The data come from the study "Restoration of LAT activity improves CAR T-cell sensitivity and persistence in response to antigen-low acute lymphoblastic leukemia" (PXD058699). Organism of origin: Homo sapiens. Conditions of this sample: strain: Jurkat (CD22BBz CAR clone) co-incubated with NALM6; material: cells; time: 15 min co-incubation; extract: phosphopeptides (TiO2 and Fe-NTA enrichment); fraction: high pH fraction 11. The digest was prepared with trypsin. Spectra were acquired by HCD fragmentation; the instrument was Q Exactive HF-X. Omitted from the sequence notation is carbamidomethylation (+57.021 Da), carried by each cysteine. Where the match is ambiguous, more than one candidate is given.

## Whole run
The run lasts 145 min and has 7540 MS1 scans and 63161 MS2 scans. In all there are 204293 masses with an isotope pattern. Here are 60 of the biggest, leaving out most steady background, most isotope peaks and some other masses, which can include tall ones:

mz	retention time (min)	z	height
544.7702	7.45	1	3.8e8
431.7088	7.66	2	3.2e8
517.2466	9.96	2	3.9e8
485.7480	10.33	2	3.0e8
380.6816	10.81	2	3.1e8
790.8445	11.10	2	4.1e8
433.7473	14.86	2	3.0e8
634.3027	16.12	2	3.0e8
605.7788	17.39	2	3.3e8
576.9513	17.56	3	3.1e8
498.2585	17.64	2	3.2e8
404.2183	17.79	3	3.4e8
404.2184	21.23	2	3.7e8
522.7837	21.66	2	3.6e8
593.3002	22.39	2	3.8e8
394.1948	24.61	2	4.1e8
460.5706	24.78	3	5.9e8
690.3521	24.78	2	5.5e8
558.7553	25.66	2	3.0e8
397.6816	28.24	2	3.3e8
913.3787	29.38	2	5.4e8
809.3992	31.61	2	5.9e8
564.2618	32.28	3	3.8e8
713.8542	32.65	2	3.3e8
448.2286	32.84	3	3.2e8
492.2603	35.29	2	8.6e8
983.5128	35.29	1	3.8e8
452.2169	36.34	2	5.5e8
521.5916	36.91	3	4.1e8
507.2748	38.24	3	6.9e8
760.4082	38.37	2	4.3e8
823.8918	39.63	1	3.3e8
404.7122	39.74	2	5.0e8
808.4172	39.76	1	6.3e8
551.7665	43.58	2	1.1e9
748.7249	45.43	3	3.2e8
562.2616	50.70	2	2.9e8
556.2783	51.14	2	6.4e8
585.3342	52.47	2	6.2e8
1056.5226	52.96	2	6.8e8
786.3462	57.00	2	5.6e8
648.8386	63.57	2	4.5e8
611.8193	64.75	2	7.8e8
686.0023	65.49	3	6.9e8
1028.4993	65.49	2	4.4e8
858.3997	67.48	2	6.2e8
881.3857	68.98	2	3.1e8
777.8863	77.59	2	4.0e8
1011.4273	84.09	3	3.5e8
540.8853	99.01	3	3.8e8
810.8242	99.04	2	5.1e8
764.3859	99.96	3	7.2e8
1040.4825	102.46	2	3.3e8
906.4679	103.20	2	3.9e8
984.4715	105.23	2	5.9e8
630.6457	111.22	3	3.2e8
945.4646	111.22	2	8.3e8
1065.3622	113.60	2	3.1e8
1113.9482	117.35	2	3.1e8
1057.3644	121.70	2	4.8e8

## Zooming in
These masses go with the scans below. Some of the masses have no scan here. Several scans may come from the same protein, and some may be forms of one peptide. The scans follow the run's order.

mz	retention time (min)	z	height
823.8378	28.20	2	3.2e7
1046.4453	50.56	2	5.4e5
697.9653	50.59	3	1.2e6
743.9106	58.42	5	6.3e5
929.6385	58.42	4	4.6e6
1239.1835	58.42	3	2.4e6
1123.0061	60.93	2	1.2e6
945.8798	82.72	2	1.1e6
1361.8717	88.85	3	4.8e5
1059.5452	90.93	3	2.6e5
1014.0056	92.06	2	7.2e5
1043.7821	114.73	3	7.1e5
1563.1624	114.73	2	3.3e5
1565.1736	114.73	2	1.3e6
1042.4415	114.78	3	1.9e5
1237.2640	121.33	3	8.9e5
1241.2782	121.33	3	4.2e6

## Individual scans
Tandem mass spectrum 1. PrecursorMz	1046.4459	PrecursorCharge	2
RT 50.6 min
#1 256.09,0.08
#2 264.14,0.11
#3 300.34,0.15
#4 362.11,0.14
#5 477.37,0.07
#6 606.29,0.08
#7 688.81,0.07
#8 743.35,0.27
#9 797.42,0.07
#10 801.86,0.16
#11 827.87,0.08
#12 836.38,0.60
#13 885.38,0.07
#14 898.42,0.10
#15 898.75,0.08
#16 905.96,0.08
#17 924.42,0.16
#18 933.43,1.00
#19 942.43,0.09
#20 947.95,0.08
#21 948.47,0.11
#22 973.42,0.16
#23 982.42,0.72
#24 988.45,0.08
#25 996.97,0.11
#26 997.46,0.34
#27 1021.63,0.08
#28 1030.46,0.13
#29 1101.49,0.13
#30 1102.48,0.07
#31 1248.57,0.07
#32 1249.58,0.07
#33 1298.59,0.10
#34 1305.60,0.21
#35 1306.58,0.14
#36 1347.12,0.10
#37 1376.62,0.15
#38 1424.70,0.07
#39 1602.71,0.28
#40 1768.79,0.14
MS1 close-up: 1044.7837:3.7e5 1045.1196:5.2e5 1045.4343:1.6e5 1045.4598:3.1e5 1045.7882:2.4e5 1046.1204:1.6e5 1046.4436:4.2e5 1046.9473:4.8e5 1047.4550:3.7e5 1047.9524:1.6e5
Peaks accounted for: y5 606.29 | y6 743.35 | y9 1030.46 | y10 1101.49 | y11 1248.57 | y13 1376.62 | y13++ 688.81 | y15 1602.71 | y15++ 801.86 | y18++ 982.42 | y16-H3PO4++ 836.38 | y17-H3PO4 1768.79 | y18-H3PO4++ 933.43 | y18-H2O++ 973.42 | prec-H3PO4++ 997.46 | int(PPS(ph)) 362.11 | y11 M+1 1249.58
Plausible peptides:
1. GAPPS(ph)PEAGFATADHSSQER (confidence 0.99)
Protein: Coordinator of PRMT5 and differentiation stimulator (COPRS, Q9NQ92)

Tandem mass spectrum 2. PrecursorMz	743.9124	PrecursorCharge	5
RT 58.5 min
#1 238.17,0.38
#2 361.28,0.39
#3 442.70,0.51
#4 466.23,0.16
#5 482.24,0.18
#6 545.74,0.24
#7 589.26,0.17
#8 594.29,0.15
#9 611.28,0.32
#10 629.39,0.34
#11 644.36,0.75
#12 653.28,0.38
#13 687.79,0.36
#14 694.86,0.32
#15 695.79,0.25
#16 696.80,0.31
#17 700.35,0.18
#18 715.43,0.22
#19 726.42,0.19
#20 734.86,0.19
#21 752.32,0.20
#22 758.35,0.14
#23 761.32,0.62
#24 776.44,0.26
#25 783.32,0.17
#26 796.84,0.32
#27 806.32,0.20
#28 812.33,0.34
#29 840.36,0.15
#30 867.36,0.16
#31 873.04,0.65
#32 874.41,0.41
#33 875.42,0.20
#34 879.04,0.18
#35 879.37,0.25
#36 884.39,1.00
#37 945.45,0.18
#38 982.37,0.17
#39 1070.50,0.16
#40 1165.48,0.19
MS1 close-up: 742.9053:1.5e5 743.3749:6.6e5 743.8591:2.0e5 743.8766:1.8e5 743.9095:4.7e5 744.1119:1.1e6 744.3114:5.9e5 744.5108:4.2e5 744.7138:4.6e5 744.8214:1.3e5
Peaks accounted for: y2 238.17 | y4 482.24 | y5 611.28 | y6 758.35 | y8 982.37 | b6 700.35 | b9++ 545.74 | b10++ 589.26 | b11++ 653.28 | b12++ 696.80 | b13++ 761.32 | b14++ 796.84 | b15++ 840.36 | b21+++ 783.32 | b22+++ 812.33 | b24+++ 879.04 | y8-H3PO4 884.39 | y8-H3PO4++ 442.70 | y10-H3PO4 1070.50 | b12-H2O++ 687.79 | b13-H2O++ 752.32 | b21-H2O++ 1165.48
Plausible peptides:
1. GDR(+6)DLHCTESQSEASTEEGHDSLSVGS(ph)FEEDSK(+4) (confidence 0.99)
Protein: E3 ubiquitin-protein ligase HECTD1 (HECTD1, Q9ULT8)

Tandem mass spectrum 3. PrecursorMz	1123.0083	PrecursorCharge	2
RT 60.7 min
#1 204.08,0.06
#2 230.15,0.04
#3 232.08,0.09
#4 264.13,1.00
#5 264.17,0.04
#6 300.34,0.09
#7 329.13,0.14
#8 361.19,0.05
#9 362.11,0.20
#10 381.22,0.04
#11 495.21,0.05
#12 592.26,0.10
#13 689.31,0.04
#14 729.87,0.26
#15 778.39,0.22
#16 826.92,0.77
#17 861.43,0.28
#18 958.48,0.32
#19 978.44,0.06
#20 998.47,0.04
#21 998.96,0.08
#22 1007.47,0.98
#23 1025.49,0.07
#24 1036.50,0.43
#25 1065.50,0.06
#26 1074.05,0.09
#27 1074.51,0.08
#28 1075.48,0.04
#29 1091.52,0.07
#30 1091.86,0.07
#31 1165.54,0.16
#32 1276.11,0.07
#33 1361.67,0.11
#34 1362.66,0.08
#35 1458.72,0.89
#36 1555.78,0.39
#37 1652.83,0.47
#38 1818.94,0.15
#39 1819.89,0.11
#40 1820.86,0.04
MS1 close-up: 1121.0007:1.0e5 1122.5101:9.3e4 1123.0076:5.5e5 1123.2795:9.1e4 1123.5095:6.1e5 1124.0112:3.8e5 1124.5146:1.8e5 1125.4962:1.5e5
Peaks accounted for: y3 381.22 | y9 1036.50 | y10 1165.54 | y12 1361.67 | y13 1458.72 | y13++ 729.87 | y14 1555.78 | y14++ 778.39 | y15 1652.83 | y15++ 826.92 | y18++ 1007.47 | b2 232.08 | b3 329.13 | y16-H3PO4++ 861.43 | y18-H3PO4++ 958.48 | y18-H2O++ 998.47 | y18-NH3++ 998.96 | b5-H3PO4 495.21 | b6-H3PO4 592.26 | b7-H3PO4 689.31 | a2 204.08 | int(PPS(ph)) 362.11
Plausible peptides:
1. CAPPS(ph)PPPPVEPATQEEAER(+6) (confidence 0.99)
Protein: Centriole, cilia and spindle-associated protein (CCSAP, Q6IQ19)

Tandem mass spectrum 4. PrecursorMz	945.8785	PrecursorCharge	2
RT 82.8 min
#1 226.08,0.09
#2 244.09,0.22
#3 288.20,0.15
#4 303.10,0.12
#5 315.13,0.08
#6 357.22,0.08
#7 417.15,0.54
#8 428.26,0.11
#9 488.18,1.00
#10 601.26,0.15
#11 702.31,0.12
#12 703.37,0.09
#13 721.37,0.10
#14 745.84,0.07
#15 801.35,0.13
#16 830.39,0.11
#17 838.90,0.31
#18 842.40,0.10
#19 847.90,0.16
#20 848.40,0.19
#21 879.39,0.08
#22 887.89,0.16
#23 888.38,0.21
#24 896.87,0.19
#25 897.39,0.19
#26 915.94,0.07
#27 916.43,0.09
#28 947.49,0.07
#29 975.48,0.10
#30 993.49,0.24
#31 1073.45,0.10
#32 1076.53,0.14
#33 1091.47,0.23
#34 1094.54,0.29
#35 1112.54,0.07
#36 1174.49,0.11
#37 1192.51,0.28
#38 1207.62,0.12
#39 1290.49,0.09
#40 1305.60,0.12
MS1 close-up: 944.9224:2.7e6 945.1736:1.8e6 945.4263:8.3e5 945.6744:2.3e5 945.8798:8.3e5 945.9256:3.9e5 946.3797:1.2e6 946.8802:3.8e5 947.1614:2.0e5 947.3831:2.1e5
Peaks accounted for: y2 288.20 | y11 1290.49 | b2 303.10 | b3 417.15 | b4 488.18 | b5 601.26 | b6 702.31 | y3-H3PO4 357.22 | y4-H3PO4 428.26 | y10-H3PO4 1091.47 | y11-H3PO4 1192.51 | y12-H3PO4 1305.60 | y14-H3PO4++ 745.84 | int(EN-H2O) 226.08 | int(EN) 244.09 | int(ENA) 315.13
Plausible peptides:
1. (ac)-MENALTGSQS(ph)SHAS(ph)LR (confidence 0.35)
2. (ac)-MENALTGS(ph)QSSHAS(ph)LR (confidence 0.35)
3. (ac)-MENALTGSQSS(ph)HAS(ph)LR (confidence 0.30)
These differ only in where the modification sits.
Protein: STARD3 N-terminal-like protein (STARD3NL, O95772)

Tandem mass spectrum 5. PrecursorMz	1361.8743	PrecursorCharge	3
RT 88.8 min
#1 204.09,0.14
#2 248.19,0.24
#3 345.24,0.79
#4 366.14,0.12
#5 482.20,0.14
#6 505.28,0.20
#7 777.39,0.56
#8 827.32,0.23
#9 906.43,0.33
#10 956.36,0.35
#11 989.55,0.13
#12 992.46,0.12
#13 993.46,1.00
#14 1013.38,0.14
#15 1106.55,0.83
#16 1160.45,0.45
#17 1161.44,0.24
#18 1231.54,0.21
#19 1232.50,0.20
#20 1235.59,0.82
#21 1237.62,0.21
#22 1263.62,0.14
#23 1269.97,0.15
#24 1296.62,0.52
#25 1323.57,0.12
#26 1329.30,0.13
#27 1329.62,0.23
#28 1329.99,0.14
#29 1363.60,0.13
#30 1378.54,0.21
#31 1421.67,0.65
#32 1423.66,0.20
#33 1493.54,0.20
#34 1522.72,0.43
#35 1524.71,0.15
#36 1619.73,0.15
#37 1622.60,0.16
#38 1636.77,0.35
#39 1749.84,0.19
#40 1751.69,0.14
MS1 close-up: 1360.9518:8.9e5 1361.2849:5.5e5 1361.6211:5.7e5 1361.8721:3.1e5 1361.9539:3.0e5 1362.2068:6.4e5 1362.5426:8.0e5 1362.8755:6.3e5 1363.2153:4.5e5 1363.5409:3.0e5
Peaks accounted for: y2 248.19 | y3 345.24 | y4 505.28 | y7 777.39 | y8 906.43 | y9 993.46 | y10 1106.55 | y11 1235.59 | y12 1421.67 | y13 1522.72 | y14 1636.77 | y15 1749.84 | b5 482.20 | b8 827.32 | b9 956.36 | b10 1013.38 | b11 1160.45 | b13 1378.54 | b14 1493.54 | b15 1622.60 | y14-NH3 1619.73
Plausible peptides:
1. GEGTHSEEEGFAM(ox)DEEDS(ph)DGELNTWELSEGTNCPPK(+4) (confidence 0.99)
Protein: Coordinator of PRMT5 and differentiation stimulator (COPRS, Q9NQ92)

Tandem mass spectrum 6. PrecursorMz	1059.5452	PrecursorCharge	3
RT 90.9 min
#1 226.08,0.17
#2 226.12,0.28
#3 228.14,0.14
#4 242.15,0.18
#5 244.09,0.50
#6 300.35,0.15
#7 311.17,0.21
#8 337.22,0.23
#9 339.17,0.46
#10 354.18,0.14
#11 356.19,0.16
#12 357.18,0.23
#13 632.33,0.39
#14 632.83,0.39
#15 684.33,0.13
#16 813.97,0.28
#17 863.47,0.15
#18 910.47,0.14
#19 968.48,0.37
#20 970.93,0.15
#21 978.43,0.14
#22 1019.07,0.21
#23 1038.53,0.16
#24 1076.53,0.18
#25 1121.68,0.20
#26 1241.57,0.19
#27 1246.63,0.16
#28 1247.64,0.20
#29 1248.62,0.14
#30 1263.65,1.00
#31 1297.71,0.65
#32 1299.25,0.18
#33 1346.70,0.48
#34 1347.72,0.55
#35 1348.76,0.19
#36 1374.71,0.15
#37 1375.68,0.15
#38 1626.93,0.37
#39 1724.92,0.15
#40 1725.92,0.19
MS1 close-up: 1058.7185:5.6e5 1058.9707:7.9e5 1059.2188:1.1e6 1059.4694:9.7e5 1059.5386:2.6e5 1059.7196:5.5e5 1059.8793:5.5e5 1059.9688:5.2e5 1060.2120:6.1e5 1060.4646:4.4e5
Peaks accounted for: y9 1121.68 | y14 1724.92 | y24++ 1346.70 | b2 244.09 | b3 357.18 | y14-H3PO4 1626.93 | y14-H3PO4++ 813.97 | y24-H3PO4++ 1297.71 | b2-H2O 226.08 | b3-H2O 339.17 | int(QPQ) 354.18 | int(NLQ) 356.19 | y14 M+1 1725.92
Plausible peptides:
1. ENLQPQSSGVQGQVPIS(ph)PEPLQR(+6)PEMLK(+4) (confidence 0.60)
Protein: CUE domain-containing protein 2 (CUEDC2, Q9H467), if the peptide is right

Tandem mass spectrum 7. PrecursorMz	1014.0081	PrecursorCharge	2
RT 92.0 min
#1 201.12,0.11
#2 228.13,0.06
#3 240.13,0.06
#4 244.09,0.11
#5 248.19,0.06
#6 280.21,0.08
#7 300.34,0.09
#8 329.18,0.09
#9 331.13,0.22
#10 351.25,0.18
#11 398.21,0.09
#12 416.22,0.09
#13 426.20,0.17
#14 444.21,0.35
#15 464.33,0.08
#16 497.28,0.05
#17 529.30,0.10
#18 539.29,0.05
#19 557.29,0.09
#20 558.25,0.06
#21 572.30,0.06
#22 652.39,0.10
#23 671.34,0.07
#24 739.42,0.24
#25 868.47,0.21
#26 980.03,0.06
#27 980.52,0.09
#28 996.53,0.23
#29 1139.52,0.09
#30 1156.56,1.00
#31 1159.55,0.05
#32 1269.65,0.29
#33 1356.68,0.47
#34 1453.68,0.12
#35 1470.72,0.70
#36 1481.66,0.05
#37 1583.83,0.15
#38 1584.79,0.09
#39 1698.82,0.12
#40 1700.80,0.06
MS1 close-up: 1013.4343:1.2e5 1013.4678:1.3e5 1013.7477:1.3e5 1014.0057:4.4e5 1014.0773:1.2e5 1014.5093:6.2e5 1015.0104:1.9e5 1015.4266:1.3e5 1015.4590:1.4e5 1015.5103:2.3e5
Peaks accounted for: y2 280.21 | y3 351.25 | y4 464.33 | y6 652.39 | y7 739.42 | y8 868.47 | y9 996.53 | y10 1156.56 | y11 1269.65 | y12 1356.68 | y13 1470.72 | y15 1698.82 | b2 201.12 | b4 329.18 | b5 444.21 | b6 557.29 | b7 671.34 | b11 1159.55 | y10-NH3 1139.52 | b3-H2O 240.13 | b5-H2O 426.20 | b6-H2O 539.29 | a5 416.22 | a6 529.30 | int(IN) 228.13 | int(GAD) 244.09 | int(SGAD) 331.13
Plausible peptides:
1. ISGADINSICQESGMLAVR(+6) (confidence 0.99)
Protein: 26S proteasome regulatory subunit 6B (PSMC4, P43686)

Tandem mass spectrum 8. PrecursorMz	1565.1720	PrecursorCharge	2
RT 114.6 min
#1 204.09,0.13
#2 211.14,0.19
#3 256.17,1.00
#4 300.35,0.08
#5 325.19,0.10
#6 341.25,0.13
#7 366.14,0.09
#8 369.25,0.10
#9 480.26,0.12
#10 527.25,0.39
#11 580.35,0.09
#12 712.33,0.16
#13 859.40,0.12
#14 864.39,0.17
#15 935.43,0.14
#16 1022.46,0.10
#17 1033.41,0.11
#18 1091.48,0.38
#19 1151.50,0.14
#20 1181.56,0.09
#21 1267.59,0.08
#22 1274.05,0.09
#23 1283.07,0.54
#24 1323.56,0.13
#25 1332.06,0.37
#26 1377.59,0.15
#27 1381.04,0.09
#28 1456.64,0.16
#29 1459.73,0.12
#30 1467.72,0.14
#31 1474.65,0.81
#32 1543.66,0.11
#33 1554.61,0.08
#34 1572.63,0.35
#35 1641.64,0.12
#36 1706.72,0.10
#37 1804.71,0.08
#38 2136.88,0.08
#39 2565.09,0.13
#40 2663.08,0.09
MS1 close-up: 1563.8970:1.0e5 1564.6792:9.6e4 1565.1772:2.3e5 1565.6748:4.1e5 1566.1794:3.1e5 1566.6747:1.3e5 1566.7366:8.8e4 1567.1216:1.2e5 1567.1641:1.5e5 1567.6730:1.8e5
Peaks accounted for: y4 480.26 | y9 1033.41 | y14 1572.63 | y25++ 1381.04 | b3 256.17 | b4 369.25 | b7 580.35 | y8-H3PO4 864.39 | y9-H3PO4 935.43 | y11-H3PO4 1151.50 | y13-H3PO4 1377.59 | y14-H3PO4 1474.65 | y14-H2O 1554.61 | y15-H3PO4 1641.64 | y16-H3PO4 1804.71 | y19-H3PO4 2136.88 | y25-H3PO4++ 1332.06 | b15-H3PO4 1459.73 | a4 341.25 | int(IP) 211.14 | int(IPGG) 325.19 | int(PGGLSD) 527.25
Plausible peptides:
1. AALIPGGLSDGQFYS(ph)PPESEAGS(ph)EEAEEK(+4) (confidence 0.90)
Protein: STARD3 N-terminal-like protein (STARD3NL, O95772)

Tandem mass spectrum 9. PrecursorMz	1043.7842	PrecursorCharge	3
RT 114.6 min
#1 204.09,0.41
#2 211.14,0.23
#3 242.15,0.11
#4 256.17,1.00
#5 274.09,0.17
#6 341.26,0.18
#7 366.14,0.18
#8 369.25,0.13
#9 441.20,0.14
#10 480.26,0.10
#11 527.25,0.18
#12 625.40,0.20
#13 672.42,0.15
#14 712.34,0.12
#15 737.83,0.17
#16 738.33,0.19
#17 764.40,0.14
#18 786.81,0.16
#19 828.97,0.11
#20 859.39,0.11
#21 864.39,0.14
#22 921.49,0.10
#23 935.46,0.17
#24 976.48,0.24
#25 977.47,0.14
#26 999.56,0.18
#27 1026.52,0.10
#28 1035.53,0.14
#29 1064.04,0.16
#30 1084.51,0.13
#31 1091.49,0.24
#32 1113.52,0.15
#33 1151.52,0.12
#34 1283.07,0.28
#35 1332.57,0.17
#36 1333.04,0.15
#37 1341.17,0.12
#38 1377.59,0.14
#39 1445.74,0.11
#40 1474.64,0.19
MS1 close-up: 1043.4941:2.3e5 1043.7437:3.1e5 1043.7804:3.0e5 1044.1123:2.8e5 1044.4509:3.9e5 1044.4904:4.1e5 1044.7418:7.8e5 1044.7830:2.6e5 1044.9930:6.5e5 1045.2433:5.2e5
Peaks accounted for: y4 480.26 | y14++ 786.81 | b3 256.17 | b4 369.25 | y8-H3PO4 864.39 | y11-H3PO4 1151.52 | y13-H3PO4 1377.59 | y14-H3PO4 1474.64 | y14-H3PO4++ 737.83 | a4 341.26 | int(PGGLSD) 527.25 | y14-H3PO4++ M+1 738.33
Plausible peptides:
1. AALIPGGLSDGQFYS(ph)PPESEAGS(ph)EEAEEK(+4) (confidence 0.45)
2. AALIPGGLS(ph)DGQFYSPPESEAGS(ph)EEAEEK(+4) (confidence 0.40)
These differ only in where the modification sits.
Protein: STARD3 N-terminal-like protein (STARD3NL, O95772)

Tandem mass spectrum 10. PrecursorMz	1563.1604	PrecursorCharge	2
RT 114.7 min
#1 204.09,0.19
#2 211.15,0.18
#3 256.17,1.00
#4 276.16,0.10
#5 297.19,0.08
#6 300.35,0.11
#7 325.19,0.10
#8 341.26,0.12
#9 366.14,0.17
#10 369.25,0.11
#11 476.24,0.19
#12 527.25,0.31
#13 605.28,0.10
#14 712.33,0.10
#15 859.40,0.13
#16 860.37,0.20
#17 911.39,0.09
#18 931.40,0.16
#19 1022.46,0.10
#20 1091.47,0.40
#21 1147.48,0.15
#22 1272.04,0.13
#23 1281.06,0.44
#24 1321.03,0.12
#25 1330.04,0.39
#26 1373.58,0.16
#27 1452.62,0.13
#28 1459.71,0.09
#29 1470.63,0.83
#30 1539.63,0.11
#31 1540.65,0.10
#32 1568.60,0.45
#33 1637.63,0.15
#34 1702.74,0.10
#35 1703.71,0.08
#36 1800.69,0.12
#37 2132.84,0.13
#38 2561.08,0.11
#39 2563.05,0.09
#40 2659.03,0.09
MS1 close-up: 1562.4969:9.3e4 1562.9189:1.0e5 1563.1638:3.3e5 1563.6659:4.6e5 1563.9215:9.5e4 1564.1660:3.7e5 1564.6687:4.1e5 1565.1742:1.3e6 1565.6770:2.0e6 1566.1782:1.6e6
Compared with scan 8, this peptide measures about 4.02 Da lighter. Recurring here: scan 8's b3 and b4. Shifted by that mass: that scan's y4 to 476.24, y14 to 1568.60.
Peaks accounted for: y2 276.16 | y4 476.24 | y5 605.28 | y14 1568.60 | b3 256.17 | b4 369.25 | y8-H3PO4 860.37 | y9-H3PO4 931.40 | y11-H3PO4 1147.48 | y13-H3PO4 1373.58 | y14-H3PO4 1470.63 | y15-H3PO4 1637.63 | y16-H3PO4 1800.69 | y19-H3PO4 2132.84 | y25-H3PO4++ 1330.04 | b15-H3PO4 1459.71 | a4 341.26 | int(IP) 211.15 | int(IPGG) 325.19 | int(PGGLSD) 527.25
Plausible peptides:
1. AALIPGGLSDGQFYS(ph)PPESEAGS(ph)EEAEEK (confidence 0.90)
Protein: STARD3 N-terminal-like protein (STARD3NL, O95772)

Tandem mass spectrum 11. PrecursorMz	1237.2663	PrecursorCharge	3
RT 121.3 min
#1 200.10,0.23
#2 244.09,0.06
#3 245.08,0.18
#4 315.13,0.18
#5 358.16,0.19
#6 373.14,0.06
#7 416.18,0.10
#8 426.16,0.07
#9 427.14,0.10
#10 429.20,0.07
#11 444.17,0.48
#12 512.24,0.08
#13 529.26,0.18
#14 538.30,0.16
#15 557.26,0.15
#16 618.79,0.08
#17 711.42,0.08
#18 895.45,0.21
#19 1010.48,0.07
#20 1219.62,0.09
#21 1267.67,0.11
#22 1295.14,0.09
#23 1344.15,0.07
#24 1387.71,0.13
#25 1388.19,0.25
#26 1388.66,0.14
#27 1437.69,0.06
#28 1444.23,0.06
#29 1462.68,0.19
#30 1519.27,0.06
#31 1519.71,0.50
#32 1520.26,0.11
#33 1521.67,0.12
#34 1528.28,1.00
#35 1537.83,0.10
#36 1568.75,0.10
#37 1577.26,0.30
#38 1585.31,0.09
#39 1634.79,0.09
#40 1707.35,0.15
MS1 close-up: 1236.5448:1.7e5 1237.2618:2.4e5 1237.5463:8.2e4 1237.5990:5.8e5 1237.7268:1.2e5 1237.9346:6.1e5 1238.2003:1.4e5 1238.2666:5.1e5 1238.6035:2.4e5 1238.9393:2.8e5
Peaks accounted for: y4 538.30 | y7 895.45 | y8 1010.48 | y10++ 618.79 | y12 1462.68 | y13 1519.71 | y28++ 1577.26 | b2 200.10 | b3 315.13 | b4 444.17 | b5 557.26 | b12 1267.67 | y26-H3PO4++ 1444.23 | y28-H3PO4++ 1528.28 | y28-NH3++ 1568.75 | b4-H2O 426.16 | b4-NH3 427.14 | b30-NH3++ 1634.79 | a4 416.18 | a5 529.26 | int(QD) 244.09 | int(DE) 245.08 | int(DEI) 358.16 | int(QDE) 373.14
Plausible peptides:
1. AQDEIPALSVSRPQTGLS(ph)FLGPEPEDLEDLYSR (confidence 0.55)
2. AQDEIPALSVSRPQT(ph)GLSFLGPEPEDLEDLYSR (confidence 0.20)
3. AQDEIPALSVS(ph)RPQTGLSFLGPEPEDLEDLYSR (confidence 0.10)
These differ only in where the modification sits.
Protein: 26S proteasome regulatory subunit 6B (PSMC4, P43686)

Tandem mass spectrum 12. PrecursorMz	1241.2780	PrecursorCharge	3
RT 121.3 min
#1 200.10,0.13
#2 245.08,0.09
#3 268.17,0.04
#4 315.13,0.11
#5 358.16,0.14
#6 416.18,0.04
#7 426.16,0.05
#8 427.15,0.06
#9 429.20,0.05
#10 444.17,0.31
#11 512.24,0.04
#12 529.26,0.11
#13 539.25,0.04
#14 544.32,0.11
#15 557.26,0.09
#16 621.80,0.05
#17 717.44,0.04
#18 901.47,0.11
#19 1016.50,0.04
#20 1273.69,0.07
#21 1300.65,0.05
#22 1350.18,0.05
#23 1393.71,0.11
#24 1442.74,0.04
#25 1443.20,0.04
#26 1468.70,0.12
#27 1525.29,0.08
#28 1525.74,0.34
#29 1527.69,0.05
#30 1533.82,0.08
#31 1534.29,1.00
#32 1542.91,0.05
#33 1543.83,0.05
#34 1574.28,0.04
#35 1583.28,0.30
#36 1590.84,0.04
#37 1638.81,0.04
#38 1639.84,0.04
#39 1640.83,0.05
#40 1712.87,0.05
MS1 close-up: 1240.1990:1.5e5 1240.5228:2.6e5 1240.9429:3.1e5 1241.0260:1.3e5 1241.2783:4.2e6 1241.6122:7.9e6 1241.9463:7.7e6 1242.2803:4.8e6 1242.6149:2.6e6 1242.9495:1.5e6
Peaks accounted for: y2 268.17 | y4 544.32 | y7 901.47 | y8 1016.50 | y10++ 621.80 | y12 1468.70 | y14 1638.81 | y28++ 1583.28 | y29++ 1639.84 | b2 200.10 | b3 315.13 | b4 444.17 | b5 557.26 | b12 1273.69 | y23-H3PO4++ 1300.65 | y24-H3PO4++ 1350.18 | y25-H3PO4++ 1393.71 | y28-H3PO4++ 1534.29 | y28-H2O++ 1574.28 | y29-H3PO4++ 1590.84 | y31-H3PO4++ 1712.87 | b4-H2O 426.16 | b4-NH3 427.15 | b5-H2O 539.25 | a4 416.18 | a5 529.26 | int(DE) 245.08 | int(DEI) 358.16
Plausible peptides:
1. AQDEIPALSVSR(+6)PQTGLS(ph)FLGPEPEDLEDLYSR(+6) (confidence 0.60)
2. AQDEIPALSVSR(+6)PQT(ph)GLSFLGPEPEDLEDLYSR(+6) (confidence 0.30)
3. AQDEIPALSVS(ph)R(+6)PQTGLSFLGPEPEDLEDLYSR(+6) (confidence 0.10)
These differ only in where the modification sits.
Protein: 26S proteasome regulatory subunit 6B (PSMC4, P43686)

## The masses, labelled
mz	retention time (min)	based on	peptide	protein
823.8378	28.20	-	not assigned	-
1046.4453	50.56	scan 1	GAPPS(ph)PEAGFATADHSSQER	COPRS
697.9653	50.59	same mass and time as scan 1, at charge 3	GAPPS(ph)PEAGFATADHSSQER	COPRS
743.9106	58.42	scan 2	GDR(+6)DLHCTESQSEASTEEGHDSLSVGS(ph)FEEDSK(+4)	HECTD1
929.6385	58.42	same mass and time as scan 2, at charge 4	GDR(+6)DLHCTESQSEASTEEGHDSLSVGS(ph)FEEDSK(+4)	HECTD1
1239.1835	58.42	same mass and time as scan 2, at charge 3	GDR(+6)DLHCTESQSEASTEEGHDSLSVGS(ph)FEEDSK(+4)	HECTD1
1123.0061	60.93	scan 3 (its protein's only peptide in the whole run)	CAPPS(ph)PPPPVEPATQEEAER(+6)	CCSAP (rests on one peptide)
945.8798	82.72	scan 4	(ac)-MENALTGSQS(ph)SHAS(ph)LR (site uncertain)	STARD3NL
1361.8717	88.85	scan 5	GEGTHSEEEGFAM(ox)DEEDS(ph)DGELNTWELSEGTNCPPK(+4)	COPRS
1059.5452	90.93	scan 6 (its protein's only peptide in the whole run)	ENLQPQSSGVQGQVPIS(ph)PEPLQR(+6)PEMLK(+4) (uncertain)	CUEDC2, if the peptide is right (rests on one peptide)
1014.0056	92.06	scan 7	ISGADINSICQESGMLAVR(+6)	PSMC4
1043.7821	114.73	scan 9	AALIPGGLSDGQFYS(ph)PPESEAGS(ph)EEAEEK(+4) (site uncertain)	STARD3NL
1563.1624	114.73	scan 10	AALIPGGLSDGQFYS(ph)PPESEAGS(ph)EEAEEK	STARD3NL
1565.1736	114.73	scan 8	AALIPGGLSDGQFYS(ph)PPESEAGS(ph)EEAEEK(+4)	STARD3NL
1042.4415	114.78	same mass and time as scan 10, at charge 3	AALIPGGLSDGQFYS(ph)PPESEAGS(ph)EEAEEK	STARD3NL
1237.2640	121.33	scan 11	AQDEIPALSVSRPQTGLS(ph)FLGPEPEDLEDLYSR (site uncertain)	PSMC4
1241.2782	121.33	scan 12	AQDEIPALSVSR(+6)PQTGLS(ph)FLGPEPEDLEDLYSR(+6) (site uncertain)	PSMC4

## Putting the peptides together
- Scans 1 and 5: 2 peptides of Coordinator of PRMT5 and differentiation stimulator (COPRS, Q9NQ92). These scans cover residues 27-46 and 70-105 of its 184 residues.
- Scans 4, 8, 9 and 10: 2 peptides of STARD3 N-terminal-like protein (STARD3NL, O95772). These scans cover residues 8-23 and 196-224 of its 234 residues.
- Scans 7, 11 and 12: 2 peptides of 26S proteasome regulatory subunit 6B (PSMC4, P43686). These scans cover residues 11-43 and 370-388 of its 418 residues.